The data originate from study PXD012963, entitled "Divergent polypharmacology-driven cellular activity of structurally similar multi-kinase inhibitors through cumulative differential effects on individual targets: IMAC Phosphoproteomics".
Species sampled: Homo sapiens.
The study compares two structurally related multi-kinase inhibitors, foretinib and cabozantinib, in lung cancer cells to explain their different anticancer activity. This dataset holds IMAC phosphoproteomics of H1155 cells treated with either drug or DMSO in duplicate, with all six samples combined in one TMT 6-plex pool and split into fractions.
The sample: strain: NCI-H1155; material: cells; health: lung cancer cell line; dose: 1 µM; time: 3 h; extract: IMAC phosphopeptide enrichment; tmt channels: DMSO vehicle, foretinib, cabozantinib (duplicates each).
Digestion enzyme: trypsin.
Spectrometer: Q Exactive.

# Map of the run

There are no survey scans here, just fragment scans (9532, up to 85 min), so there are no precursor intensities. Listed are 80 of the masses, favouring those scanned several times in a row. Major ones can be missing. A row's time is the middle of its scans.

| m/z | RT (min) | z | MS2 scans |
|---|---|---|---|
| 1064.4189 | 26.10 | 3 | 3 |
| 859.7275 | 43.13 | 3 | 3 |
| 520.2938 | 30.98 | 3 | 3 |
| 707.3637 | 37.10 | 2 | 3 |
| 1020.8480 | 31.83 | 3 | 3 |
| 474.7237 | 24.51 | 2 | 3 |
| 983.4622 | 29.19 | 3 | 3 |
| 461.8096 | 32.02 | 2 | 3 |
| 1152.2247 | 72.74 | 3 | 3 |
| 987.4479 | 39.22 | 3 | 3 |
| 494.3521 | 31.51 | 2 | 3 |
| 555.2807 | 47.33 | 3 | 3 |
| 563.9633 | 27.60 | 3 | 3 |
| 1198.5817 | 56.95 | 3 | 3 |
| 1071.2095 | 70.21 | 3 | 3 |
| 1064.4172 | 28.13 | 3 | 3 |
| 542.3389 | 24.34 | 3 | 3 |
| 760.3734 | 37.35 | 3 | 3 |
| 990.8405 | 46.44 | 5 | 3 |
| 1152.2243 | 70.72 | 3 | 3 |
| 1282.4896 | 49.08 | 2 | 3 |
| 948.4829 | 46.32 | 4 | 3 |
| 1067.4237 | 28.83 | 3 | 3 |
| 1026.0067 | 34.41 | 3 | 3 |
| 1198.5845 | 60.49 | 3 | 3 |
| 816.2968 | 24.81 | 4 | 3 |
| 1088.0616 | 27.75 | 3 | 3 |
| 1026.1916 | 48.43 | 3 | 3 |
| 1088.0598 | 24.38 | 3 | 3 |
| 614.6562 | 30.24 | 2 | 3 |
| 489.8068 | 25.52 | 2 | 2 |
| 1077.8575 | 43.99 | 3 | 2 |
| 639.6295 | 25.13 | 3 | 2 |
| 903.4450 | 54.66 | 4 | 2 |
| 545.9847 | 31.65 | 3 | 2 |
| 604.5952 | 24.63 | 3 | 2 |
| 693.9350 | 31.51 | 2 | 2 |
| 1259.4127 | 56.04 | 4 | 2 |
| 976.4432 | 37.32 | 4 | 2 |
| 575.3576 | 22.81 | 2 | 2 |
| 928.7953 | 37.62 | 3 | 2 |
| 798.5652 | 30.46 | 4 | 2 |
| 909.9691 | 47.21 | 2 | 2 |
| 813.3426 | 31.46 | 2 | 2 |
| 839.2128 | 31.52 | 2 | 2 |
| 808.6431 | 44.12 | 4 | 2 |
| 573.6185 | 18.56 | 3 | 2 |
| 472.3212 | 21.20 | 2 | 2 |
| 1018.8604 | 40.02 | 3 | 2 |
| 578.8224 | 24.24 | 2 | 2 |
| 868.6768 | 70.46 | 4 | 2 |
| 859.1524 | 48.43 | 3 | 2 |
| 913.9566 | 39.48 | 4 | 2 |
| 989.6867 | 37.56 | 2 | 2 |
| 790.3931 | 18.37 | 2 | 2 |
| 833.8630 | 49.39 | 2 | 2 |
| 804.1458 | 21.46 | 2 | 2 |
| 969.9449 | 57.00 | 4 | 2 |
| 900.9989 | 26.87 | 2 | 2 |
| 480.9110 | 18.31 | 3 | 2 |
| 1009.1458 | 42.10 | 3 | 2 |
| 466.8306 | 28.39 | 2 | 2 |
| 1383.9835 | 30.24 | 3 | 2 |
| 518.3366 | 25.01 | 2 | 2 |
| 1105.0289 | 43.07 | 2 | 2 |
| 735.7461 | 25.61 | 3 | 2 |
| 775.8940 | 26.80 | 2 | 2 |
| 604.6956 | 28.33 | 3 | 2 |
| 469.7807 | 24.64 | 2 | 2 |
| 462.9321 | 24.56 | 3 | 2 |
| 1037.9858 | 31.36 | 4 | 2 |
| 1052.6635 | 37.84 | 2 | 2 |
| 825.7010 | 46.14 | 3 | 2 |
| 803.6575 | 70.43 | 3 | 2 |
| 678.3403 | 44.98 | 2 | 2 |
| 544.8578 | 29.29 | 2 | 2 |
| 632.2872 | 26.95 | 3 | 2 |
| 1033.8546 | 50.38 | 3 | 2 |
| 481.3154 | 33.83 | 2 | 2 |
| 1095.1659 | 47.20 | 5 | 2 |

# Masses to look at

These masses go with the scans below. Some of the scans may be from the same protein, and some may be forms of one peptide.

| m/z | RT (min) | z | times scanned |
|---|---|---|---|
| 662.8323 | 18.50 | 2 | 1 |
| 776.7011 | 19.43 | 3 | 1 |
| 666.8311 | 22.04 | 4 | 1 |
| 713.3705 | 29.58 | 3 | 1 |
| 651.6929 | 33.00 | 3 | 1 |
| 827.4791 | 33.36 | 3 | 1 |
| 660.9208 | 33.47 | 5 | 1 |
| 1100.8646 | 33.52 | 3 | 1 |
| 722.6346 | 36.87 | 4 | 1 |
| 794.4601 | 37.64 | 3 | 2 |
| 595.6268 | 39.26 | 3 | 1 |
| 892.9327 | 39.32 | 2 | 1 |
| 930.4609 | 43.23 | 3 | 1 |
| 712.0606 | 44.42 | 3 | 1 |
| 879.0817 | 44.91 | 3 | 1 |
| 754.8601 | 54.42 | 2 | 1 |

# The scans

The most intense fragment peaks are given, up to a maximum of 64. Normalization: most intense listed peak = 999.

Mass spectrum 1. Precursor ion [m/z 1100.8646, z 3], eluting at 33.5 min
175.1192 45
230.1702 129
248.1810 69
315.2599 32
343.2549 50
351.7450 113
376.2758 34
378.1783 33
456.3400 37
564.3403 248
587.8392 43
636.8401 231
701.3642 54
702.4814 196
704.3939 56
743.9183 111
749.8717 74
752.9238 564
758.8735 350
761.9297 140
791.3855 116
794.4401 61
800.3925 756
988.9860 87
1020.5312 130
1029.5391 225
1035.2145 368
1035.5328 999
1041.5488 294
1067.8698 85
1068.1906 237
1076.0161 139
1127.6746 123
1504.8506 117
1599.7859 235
Interpreted peaks: 175.1192: y1 | 702.4814: y4 | 351.7450: y4 2+ | 1127.6746: y8 | 564.3403: y8 2+ | 343.2549: b1 | 456.3400: b2 | 636.8401: b9 2+ | 701.3642: b10 2+ | 758.8735: b11 2+ | 704.3939: y11-H3PO4 2+ | 1504.8506: y12-H3PO4 | 752.9238: y12-H3PO4 2+ | 749.8717: b11-H2O 2+ | 1599.7859: b12-H3PO4 | 800.3925: b12-H3PO4 2+ | 315.2599: a1 | 1067.8698: prec-H3PO4 3+ | 230.1702: tag ion
Possible sequences:
1. [+229.1629]-LLNSTNREDEDT[+79.9663]PPNS[+79.9663]PNVDLGK[+229.1629]R selected as M+1 (0.90)

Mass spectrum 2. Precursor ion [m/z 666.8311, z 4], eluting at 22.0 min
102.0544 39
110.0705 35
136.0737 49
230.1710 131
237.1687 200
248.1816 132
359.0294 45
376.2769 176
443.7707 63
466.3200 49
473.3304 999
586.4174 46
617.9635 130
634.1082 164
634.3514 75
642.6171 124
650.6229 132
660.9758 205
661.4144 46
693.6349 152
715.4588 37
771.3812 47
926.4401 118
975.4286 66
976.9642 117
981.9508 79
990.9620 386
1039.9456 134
Interpreted peaks: 376.2769: y1 | 473.3304: y2 | 237.1687: y2 2+ | 586.4174: y3 | 715.4588: y4 | 981.9508: y14 2+ | 975.4286: b15 2+ | 650.6229: b15 3+ | 1039.9456: b16 2+ | 693.6349: b16 3+ | 926.4401: b15-H3PO4 2+ | 990.9620: b16-H3PO4 2+ | 102.0544: imm. E | 136.0737: imm. Y | 230.1710: tag ion
Possible sequences:
1. [+229.1629]-GRTASETRSEGS[+79.9663]EYEEIPK[+229.1629] (0.30)
2. [+229.1629]-GRTASETRS[+79.9663]EGSEYEEIPK[+229.1629] (0.25)
3. [+229.1629]-GRTAS[+79.9663]ETRSEGSEYEEIPK[+229.1629] (0.15)
4. [+229.1629]-GRTASET[+79.9663]RSEGSEYEEIPK[+229.1629] (0.10)
Positional isomers that this scan does not fully resolve.

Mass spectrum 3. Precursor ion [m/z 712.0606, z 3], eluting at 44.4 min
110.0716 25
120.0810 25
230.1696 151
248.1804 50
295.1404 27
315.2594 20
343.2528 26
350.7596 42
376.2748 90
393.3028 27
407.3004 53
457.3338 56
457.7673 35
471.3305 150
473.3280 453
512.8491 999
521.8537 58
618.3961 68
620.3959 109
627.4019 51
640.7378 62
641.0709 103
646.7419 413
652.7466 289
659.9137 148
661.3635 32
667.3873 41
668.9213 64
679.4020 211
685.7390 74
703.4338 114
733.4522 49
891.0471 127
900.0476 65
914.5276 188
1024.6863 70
Interpreted peaks: 376.2748: y1 | 473.3280: y2 | 620.3959: y3 | 343.2528: b1 | 350.7596: b2 2+ | 407.3004: b3 2+ | 471.3305: b4 2+ | 667.3873: b7 2+ | 703.4338: y4-H3PO4 | 914.5276: y6-H3PO4 | 457.7673: y6-H3PO4 2+ | 1024.6863: b5-H3PO4 | 512.8491: b5-H3PO4 2+ | 618.3961: b7-H3PO4 2+ | 315.2594: a1 | 679.4020: prec-H3PO4 3+ | 120.0810: imm. F | 230.1696: tag ion
Possible sequences:
1. [+229.1629]-IK[+229.1629]LQT[+79.9663]PNT[+79.9663]FPK[+229.1629] (0.99)

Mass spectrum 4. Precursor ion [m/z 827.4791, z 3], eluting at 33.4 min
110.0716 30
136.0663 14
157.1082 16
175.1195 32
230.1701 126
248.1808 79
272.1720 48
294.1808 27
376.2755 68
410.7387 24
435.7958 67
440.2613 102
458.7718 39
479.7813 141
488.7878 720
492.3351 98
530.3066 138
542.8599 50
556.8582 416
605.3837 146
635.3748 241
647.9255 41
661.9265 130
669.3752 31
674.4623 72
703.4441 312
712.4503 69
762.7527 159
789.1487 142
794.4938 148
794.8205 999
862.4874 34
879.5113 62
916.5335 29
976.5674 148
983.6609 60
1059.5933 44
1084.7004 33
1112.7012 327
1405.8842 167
Interpreted peaks: 175.1195: y1 | 272.1720: y2 | 669.3752: y6 | 879.5113: y8 | 440.2613: y8 2+ | 976.5674: y9 | 488.7878: y9 2+ | 674.4623: b2 | 435.7958: b4 2+ | 983.6609: b5 | 492.3351: b5 2+ | 1112.7012: b6 | 556.8582: b6 2+ | 605.3837: b7 2+ | 661.9265: b8 2+ | 157.1082: y1-H2O | 862.4874: y8-NH3 | 479.7813: y9-H2O 2+ | 1059.5933: y10-H3PO4 | 530.3066: y10-H3PO4 2+ | 635.3748: y12-H3PO4 2+ | 1405.8842: b9-H3PO4 | 703.4441: b9-H3PO4 2+ | 794.4938: prec-H3PO4 3+ | 230.1701: tag ion
Possible sequences:
1. [+229.1629]-SK[+229.1629]PVLEPLT[+79.9663]PPLGSPRPR selected as M+1 (0.99)

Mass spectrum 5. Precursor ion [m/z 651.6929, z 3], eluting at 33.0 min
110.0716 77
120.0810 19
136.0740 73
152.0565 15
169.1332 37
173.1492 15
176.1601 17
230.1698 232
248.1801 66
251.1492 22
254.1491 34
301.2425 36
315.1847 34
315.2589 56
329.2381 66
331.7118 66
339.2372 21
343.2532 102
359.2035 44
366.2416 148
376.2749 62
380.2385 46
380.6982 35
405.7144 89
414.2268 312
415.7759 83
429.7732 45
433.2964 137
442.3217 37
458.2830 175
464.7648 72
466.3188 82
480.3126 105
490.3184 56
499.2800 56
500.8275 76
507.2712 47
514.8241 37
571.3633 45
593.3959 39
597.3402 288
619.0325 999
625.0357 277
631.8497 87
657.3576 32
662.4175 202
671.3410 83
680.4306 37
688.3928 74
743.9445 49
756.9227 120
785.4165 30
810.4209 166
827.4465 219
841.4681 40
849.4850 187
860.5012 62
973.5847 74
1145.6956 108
Interpreted peaks: 359.2035: y3 | 827.4465: y8 | 414.2268: y8 2+ | 499.2800: y10 2+ | 597.3402: y12 2+ | 343.2532: b1 | 480.3126: b2 | 593.3959: b3 | 380.6982: b4 2+ | 507.2712: b7 2+ | 810.4209: y8-NH3 | 405.7144: y8-NH3 2+ | 688.3928: y14-H3PO4 2+ | 756.9227: y15-H3PO4 2+ | 662.4175: b4-H3PO4 | 331.7118: b4-H3PO4 2+ | 380.2385: b5-H3PO4 2+ | 429.7732: b6-H3PO4 2+ | 458.2830: b7-H3PO4 2+ | 514.8241: b8-H3PO4 2+ | 631.8497: b10-H2O 2+ | 315.2589: a1 | 619.0325: prec-H3PO4 3+ | 251.1492: internal-HL | 254.1491: internal-PVG | 110.0716: imm. H | 230.1698: tag ion
Possible sequences:
1. [+229.1629]-LHLS[+79.9663]PVGIPGSARPSR (0.99)

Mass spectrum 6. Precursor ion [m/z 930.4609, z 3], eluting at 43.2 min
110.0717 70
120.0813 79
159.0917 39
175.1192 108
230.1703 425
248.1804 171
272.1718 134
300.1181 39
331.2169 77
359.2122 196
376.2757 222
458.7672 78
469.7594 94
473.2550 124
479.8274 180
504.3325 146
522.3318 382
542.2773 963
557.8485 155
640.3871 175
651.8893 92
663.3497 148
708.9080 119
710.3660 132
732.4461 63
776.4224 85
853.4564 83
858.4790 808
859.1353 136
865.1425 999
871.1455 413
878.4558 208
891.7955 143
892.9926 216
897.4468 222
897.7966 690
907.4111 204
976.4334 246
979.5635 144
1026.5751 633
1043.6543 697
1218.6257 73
Interpreted peaks: 175.1192: y1 | 272.1718: y2 | 1043.6543: y7 | 522.3318: y7 2+ | 557.8485: y8 2+ | 651.8893: y10 2+ | 708.9080: y11 2+ | 858.4790: y14 2+ | 359.2122: b1 | 473.2550: b2 | 907.4111: b6 | 892.9926: y15-H3PO4 2+ | 1026.5751: y18-H3PO4 2+ | 542.2773: b3-H3PO4 | 710.3660: b5-H3PO4 | 976.4334: b7-H3PO4 | 331.2169: a1 | 897.7966: prec-H3PO4 3+ | 120.0813: imm. F | 230.1703: tag ion
Possible sequences:
1. [+229.1629]-ENS[+79.9663]PAVS[+79.9663]PTTNSTAPFGLK[+229.1629]PR (0.98)

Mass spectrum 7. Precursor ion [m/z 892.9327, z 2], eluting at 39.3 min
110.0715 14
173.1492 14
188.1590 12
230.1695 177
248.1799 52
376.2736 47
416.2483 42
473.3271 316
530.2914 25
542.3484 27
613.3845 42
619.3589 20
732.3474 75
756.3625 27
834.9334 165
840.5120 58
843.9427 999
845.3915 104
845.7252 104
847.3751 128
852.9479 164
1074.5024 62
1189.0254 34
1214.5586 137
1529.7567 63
Interpreted peaks: 376.2736: y1 | 473.3271: y2 | 416.2483: b1 | 530.2914: b2 | 732.3474: b4 | 847.3751: b5 | 1074.5024: b7 | 542.3484: y3-H3PO4 | 613.3845: y4-H3PO4 | 840.5120: y6-H3PO4 | 1214.5586: b9-H3PO4 | 843.9427: prec-H3PO4 2+ | 230.1695: tag ion
Possible sequences:
1. [+229.1629]-WNSDDLNAS[+79.9663]PK[+229.1629] (0.99)

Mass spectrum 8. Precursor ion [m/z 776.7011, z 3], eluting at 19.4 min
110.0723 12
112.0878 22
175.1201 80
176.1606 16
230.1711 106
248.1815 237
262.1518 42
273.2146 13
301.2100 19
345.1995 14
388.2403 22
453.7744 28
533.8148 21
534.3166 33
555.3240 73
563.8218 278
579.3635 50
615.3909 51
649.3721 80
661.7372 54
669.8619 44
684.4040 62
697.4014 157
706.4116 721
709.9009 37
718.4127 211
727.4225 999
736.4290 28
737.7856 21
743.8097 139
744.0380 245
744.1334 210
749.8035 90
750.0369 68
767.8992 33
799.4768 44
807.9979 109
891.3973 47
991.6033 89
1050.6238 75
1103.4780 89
Interpreted peaks: 175.1201: y1 | 262.1518: y2 | 891.3973: y8 | 1103.4780: y10 | 301.2100: b1 | 388.2403: b2 | 453.7744: b7 2+ | 563.8218: b9-H3PO4 2+ | 669.8619: b11-H3PO4 2+ | 273.2146: a1 | 110.0723: imm. H | 112.0878: imm. R-NH3 | 230.1711: tag ion
Possible sequences:
1. [+229.1629]-ASPAPPRHT[+79.9663]PDQSPGMESR selected as M+1 (0.90)

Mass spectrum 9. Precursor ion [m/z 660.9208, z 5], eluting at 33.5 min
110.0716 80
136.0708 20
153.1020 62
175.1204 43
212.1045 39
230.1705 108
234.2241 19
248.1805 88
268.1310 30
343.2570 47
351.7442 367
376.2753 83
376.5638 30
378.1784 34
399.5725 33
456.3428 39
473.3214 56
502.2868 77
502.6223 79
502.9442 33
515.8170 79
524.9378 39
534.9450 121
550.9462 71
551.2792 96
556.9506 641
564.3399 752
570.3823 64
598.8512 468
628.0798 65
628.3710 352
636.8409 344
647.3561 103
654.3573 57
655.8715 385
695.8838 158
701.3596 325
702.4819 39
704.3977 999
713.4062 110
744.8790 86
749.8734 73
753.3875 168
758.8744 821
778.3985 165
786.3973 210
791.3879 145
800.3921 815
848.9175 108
Interpreted peaks: 175.1204: y1 | 702.4819: y4 | 351.7442: y4 2+ | 515.8170: y7 2+ | 564.3399: y8 2+ | 376.5638: y8 3+ | 753.3875: y11 2+ | 534.9450: y12 3+ | 343.2570: b1 | 456.3428: b2 | 570.3823: b3 | 636.8409: b9 2+ | 701.3596: b10 2+ | 758.8744: b11 2+ | 598.8512: y9-H3PO4 2+ | 655.8715: y10-H3PO4 2+ | 704.3977: y11-H3PO4 2+ | 744.8790: y11-NH3 2+ | 749.8734: b11-H2O 2+ | 800.3921: b12-H3PO4 2+ | 848.9175: b13-H3PO4 2+ | 212.1045: internal-PN | 230.1705: tag ion
Possible sequences:
1. [+229.1629]-LLNSTNREDEDT[+79.9663]PPNS[+79.9663]PNVDLGK[+229.1629]R selected as M+1 (0.98)

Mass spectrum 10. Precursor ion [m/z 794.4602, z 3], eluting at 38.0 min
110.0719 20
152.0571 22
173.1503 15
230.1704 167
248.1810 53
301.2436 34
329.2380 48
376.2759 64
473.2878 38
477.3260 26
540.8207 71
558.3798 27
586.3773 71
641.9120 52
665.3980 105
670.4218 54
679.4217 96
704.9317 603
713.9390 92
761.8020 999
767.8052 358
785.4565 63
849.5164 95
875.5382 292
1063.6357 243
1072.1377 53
Interpreted peaks: 376.2759: y1 | 477.3260: y2 | 679.4217: y4 | 875.5382: y6 | 329.2380: b1 | 473.2878: b3 | 586.3773: b4 | 641.9120: b8 2+ | 670.4218: b9 2+ | 849.5164: y12-H3PO4 2+ | 704.9317: b10-H3PO4 2+ | 301.2436: a1 | 558.3798: a4 | 761.8020: prec-H3PO4 3+ | 230.1704: tag ion
Possible sequences:
1. [+229.1629]-VGSLPLEK[+229.1629]GS[+79.9663]PVTTTK[+229.1629] (0.99)

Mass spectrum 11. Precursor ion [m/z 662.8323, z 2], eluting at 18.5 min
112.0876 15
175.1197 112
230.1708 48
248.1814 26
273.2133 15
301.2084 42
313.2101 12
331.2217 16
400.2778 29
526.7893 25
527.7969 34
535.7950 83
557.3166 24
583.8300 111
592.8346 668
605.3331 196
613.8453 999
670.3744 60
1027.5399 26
Interpreted peaks: 175.1197: y1 | 331.2217: y2 | 557.3166: y4 | 301.2084: b1 | 400.2778: b2 | 313.2101: y2-H2O | 670.3744: b6-H3PO4 | 526.7893: b9-H3PO4 2+ | 273.2133: a1 | 613.8453: prec-H3PO4 2+ | 112.0876: imm. R-NH3 | 230.1708: tag ion
Possible sequences:
1. [+229.1629]-AVSGGS[+79.9663]PERR (0.85)
2. [+229.1629]-AVS[+79.9663]GGSPERR (0.15)
Positional isomers that this scan does not fully resolve.

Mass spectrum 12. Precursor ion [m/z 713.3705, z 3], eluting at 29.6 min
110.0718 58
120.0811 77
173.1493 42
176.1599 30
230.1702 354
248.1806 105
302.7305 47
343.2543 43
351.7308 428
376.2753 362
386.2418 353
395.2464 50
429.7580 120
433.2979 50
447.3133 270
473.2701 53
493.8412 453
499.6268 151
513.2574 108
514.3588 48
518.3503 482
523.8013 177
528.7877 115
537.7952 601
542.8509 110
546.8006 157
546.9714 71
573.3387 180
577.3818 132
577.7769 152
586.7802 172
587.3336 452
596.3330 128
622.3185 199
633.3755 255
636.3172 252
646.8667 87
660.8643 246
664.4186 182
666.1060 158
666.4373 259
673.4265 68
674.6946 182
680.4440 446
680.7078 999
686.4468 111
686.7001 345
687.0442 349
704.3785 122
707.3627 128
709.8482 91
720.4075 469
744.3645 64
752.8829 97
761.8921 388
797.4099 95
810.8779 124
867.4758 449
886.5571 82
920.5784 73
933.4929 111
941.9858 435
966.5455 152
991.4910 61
Interpreted peaks: 376.2753: y1 | 447.3133: y2 | 518.3503: y3 | 633.3755: y4 | 720.4075: y5 | 867.4758: y6 | 966.5455: y7 | 351.7308: b2 2+ | 586.7802: b6 2+ | 636.3172: b7 2+ | 709.8482: b8 2+ | 810.8779: b10 2+ | 386.2418: b3-H3PO4 2+ | 429.7580: b4-H3PO4 2+ | 473.2701: b5-H3PO4 2+ | 513.2574: b5-H2O 2+ | 537.7952: b6-H3PO4 2+ | 577.7769: b6-H2O 2+ | 587.3336: b7-H3PO4 2+ | 660.8643: b8-H3PO4 2+ | 704.3785: b9-H3PO4 2+ | 744.3645: b9-H2O 2+ | 761.8921: b10-H3PO4 2+ | 797.4099: b11-H3PO4 2+ | 680.7078: prec-H3PO4 3+ | 707.3627: prec-H2O 3+ | 120.0811: imm. F | 230.1702: tag ion
Possible sequences:
1. [+229.1629]-K[+229.1629]DS[+79.9663]SSEVFSDAAK[+229.1629] (0.55)
2. [+229.1629]-K[+229.1629]DSS[+79.9663]SEVFSDAAK[+229.1629] (0.40)
Positional isomers that this scan does not fully resolve.

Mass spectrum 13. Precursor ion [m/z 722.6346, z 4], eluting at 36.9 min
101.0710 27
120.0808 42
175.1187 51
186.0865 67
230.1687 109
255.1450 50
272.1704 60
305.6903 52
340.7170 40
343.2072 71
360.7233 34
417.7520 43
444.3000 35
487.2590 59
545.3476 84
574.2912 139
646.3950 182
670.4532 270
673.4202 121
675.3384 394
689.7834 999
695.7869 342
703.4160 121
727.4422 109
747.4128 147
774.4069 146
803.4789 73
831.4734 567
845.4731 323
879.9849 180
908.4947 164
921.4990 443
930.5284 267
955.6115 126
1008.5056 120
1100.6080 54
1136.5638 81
Interpreted peaks: 175.1187: y1 | 272.1704: y2 | 487.2590: y4 | 574.2912: y5 | 675.3384: y6 | 774.4069: y7 | 1008.5056: y9 | 1136.5638: y11 | 747.4128: y12 2+ | 845.4731: y14 2+ | 444.3000: b2 | 545.3476: b3 | 646.3950: b4 | 703.4160: b5 | 831.4734: b6 | 255.1450: y2-NH3 | 879.9849: y15-H3PO4 2+ | 1100.6080: b9-H3PO4 | 803.4789: a6 | 186.0865: internal-GQ | 101.0710: imm. Q | 120.0808: imm. F | 230.1687: tag ion
Possible sequences:
1. [+229.1629]-LTTTGQVTS[+79.9663]PVK[+229.1629]GASFVTSTNPR (0.90)

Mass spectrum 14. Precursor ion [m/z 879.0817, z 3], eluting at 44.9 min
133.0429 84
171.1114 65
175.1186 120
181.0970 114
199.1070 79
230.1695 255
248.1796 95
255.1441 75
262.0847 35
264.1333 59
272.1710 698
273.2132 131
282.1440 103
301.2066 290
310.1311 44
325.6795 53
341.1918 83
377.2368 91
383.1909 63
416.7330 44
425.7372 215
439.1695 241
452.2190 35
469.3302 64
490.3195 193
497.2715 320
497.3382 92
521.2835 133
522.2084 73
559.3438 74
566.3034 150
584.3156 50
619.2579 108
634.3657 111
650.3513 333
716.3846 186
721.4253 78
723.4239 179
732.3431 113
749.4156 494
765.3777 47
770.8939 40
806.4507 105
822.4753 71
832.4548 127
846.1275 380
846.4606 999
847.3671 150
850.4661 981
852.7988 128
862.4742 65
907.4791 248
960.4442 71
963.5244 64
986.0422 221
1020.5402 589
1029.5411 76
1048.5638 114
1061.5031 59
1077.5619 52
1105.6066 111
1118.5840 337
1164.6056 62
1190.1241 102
Interpreted peaks: 175.1186: y1 | 272.1710: y2 | 439.1695: y3 | 377.2368: b1 | 490.3195: b2 | 650.3513: b3 | 749.4156: b4 | 850.4661: b5 | 1048.5638: b7 | 255.1441: y2-NH3 | 341.1918: y3-H3PO4 | 522.2084: y4-CH4SO | 619.2579: y5-CH4SO | 732.3431: y6-CH4SO | 847.3671: y7-CH4SO | 1061.5031: y9-CH4SO | 832.4548: b5-H2O | 721.4253: a4 | 822.4753: a5 | 133.0429: imm. C(cam) | 230.1695: tag ion
Possible sequences:
1. [+229.1629]-FIC[+57.0215]VTPTTC[+57.0215]SNTIDLPM[+15.9949]S[+79.9663]PR (0.55)
2. [+229.1629]-FIC[+57.0215]VTPTT[+79.9663]C[+57.0215]SNTIDLPM[+15.9949]SPR (0.20)
3. [+229.1629]-FIC[+57.0215]VTPTTC[+57.0215]S[+79.9663]NTIDLPM[+15.9949]SPR (0.05)
4. [+229.1629]-FIC[+57.0215]VTPTTC[+57.0215]SNT[+79.9663]IDLPM[+15.9949]SPR (0.05)
Positional isomers that this scan does not fully resolve.

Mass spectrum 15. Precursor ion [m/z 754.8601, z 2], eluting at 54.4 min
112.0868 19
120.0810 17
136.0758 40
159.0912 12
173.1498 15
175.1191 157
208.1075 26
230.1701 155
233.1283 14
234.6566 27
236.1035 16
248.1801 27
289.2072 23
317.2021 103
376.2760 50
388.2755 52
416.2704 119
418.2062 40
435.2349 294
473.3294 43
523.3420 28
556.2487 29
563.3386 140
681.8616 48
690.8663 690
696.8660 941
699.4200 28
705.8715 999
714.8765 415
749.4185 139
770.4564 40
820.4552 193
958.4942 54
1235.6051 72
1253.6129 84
Interpreted peaks: 175.1191: y1 | 435.2349: y3 | 317.2021: b1 | 416.2704: b2 | 563.3386: b3 | 749.4185: b4 | 820.4552: b5 | 418.2062: y3-NH3 | 289.2072: a1 | 388.2755: a2 | 705.8715: prec-H3PO4 2+ | 112.0868: imm. R-NH3 | 120.0810: imm. F | 136.0758: imm. Y | 159.0912: imm. W | 230.1701: tag ion
Possible sequences:
1. [+229.1629]-SVFWASS[+79.9663]PYR (0.90)
2. [+229.1629]-SVFWAS[+79.9663]SPYR (0.10)
Positional isomers that this scan does not fully resolve.

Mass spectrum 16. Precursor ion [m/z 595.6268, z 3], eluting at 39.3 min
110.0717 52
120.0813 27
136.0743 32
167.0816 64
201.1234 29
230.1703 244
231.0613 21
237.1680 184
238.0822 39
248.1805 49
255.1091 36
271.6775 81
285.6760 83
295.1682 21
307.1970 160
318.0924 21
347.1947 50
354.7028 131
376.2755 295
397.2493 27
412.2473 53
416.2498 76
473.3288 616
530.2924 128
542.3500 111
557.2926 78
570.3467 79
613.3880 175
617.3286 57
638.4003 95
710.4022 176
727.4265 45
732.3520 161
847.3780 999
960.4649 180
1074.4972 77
Same neutral mass as scan 7, at another charge and at about the same time. The peaks in common include scan 7's b1, b2, b4, b5, b7, y1 and y2.
Interpreted peaks: 376.2755: y1 | 473.3288: y2 | 237.1680: y2 2+ | 416.2498: b1 | 530.2924: b2 | 617.3286: b3 | 732.3520: b4 | 847.3780: b5 | 960.4649: b6 | 1074.4972: b7 | 542.3500: y3-H3PO4 | 271.6775: y3-H3PO4 2+ | 613.3880: y4-H3PO4 | 307.1970: y4-H3PO4 2+ | 727.4265: y5-H3PO4 | 231.0613: internal-DD | 318.0924: internal-SDD | 230.1703: tag ion
Possible sequences:
1. [+229.1629]-WNSDDLNAS[+79.9663]PK[+229.1629] (0.99)

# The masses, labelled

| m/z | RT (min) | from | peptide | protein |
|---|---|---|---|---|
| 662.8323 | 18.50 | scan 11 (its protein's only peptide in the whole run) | [+229.1629]-AVSGGS[+79.9663]PERR (site uncertain) | CCDC120 (rests on one peptide) |
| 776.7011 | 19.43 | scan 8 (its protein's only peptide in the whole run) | [+229.1629]-ASPAPPRHT[+79.9663]PDQSPGMESR selected as M+1 | GPRIN1 (rests on one peptide) |
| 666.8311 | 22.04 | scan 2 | [+229.1629]-GRTASETRSEGS[+79.9663]EYEEIPK[+229.1629] (only a guess) | PRRC2A, if the peptide is right |
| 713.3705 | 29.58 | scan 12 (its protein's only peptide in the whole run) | [+229.1629]-K[+229.1629]DS[+79.9663]SSEVFSDAAK[+229.1629] (site uncertain) | ARHGAP21 (rests on one peptide) |
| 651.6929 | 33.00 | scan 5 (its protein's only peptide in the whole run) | [+229.1629]-LHLS[+79.9663]PVGIPGSARPSR | PLEKHG2 (rests on one peptide) |
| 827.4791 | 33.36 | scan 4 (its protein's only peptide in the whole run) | [+229.1629]-SK[+229.1629]PVLEPLT[+79.9663]PPLGSPRPR selected as M+1 | PLEKHG2 (rests on one peptide) |
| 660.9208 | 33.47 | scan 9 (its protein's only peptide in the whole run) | [+229.1629]-LLNSTNREDEDT[+79.9663]PPNS[+79.9663]PNVDLGK[+229.1629]R selected as M+1 | FGD1 (rests on one peptide) |
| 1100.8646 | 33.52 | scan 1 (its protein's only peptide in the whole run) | [+229.1629]-LLNSTNREDEDT[+79.9663]PPNS[+79.9663]PNVDLGK[+229.1629]R selected as M+1 | FGD1 (rests on one peptide) |
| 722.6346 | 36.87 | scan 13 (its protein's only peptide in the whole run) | [+229.1629]-LTTTGQVTS[+79.9663]PVK[+229.1629]GASFVTSTNPR | LIG3 (rests on one peptide) |
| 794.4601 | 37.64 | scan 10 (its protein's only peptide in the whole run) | [+229.1629]-VGSLPLEK[+229.1629]GS[+79.9663]PVTTTK[+229.1629] | GPRIN1 (rests on one peptide) |
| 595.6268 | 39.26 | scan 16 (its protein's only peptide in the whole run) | [+229.1629]-WNSDDLNAS[+79.9663]PK[+229.1629] | TTI1 (rests on one peptide) |
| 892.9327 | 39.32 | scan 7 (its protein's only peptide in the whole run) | [+229.1629]-WNSDDLNAS[+79.9663]PK[+229.1629] | TTI1 (rests on one peptide) |
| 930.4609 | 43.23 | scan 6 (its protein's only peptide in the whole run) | [+229.1629]-ENS[+79.9663]PAVS[+79.9663]PTTNSTAPFGLK[+229.1629]PR | LRCH1 (rests on one peptide) |
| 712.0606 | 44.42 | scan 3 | [+229.1629]-IK[+229.1629]LQT[+79.9663]PNT[+79.9663]FPK[+229.1629] | NOLC1 |
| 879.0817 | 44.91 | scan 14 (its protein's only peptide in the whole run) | [+229.1629]-FIC[+57.0215]VTPTTC[+57.0215]SNTIDLPM[+15.9949]S[+79.9663]PR (site uncertain) | STAT3 (rests on one peptide) |
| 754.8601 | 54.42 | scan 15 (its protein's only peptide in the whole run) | [+229.1629]-SVFWASS[+79.9663]PYR (site uncertain) | SEC16A (rests on one peptide) |

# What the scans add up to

- Scans 4 and 5: 2 peptides of Pleckstrin homology domain-containing family G member 2 (PLEKHG2, Q9H7P9). These scans cover residues 87-102 and 437-454 of its 1386 residues.
- Scans 8 and 10: 2 peptides of G protein-regulated inducer of neurite outgrowth 1 (GPRIN1, Q7Z2K8). These scans cover residues 52-70 and 606-621 of its 1008 residues.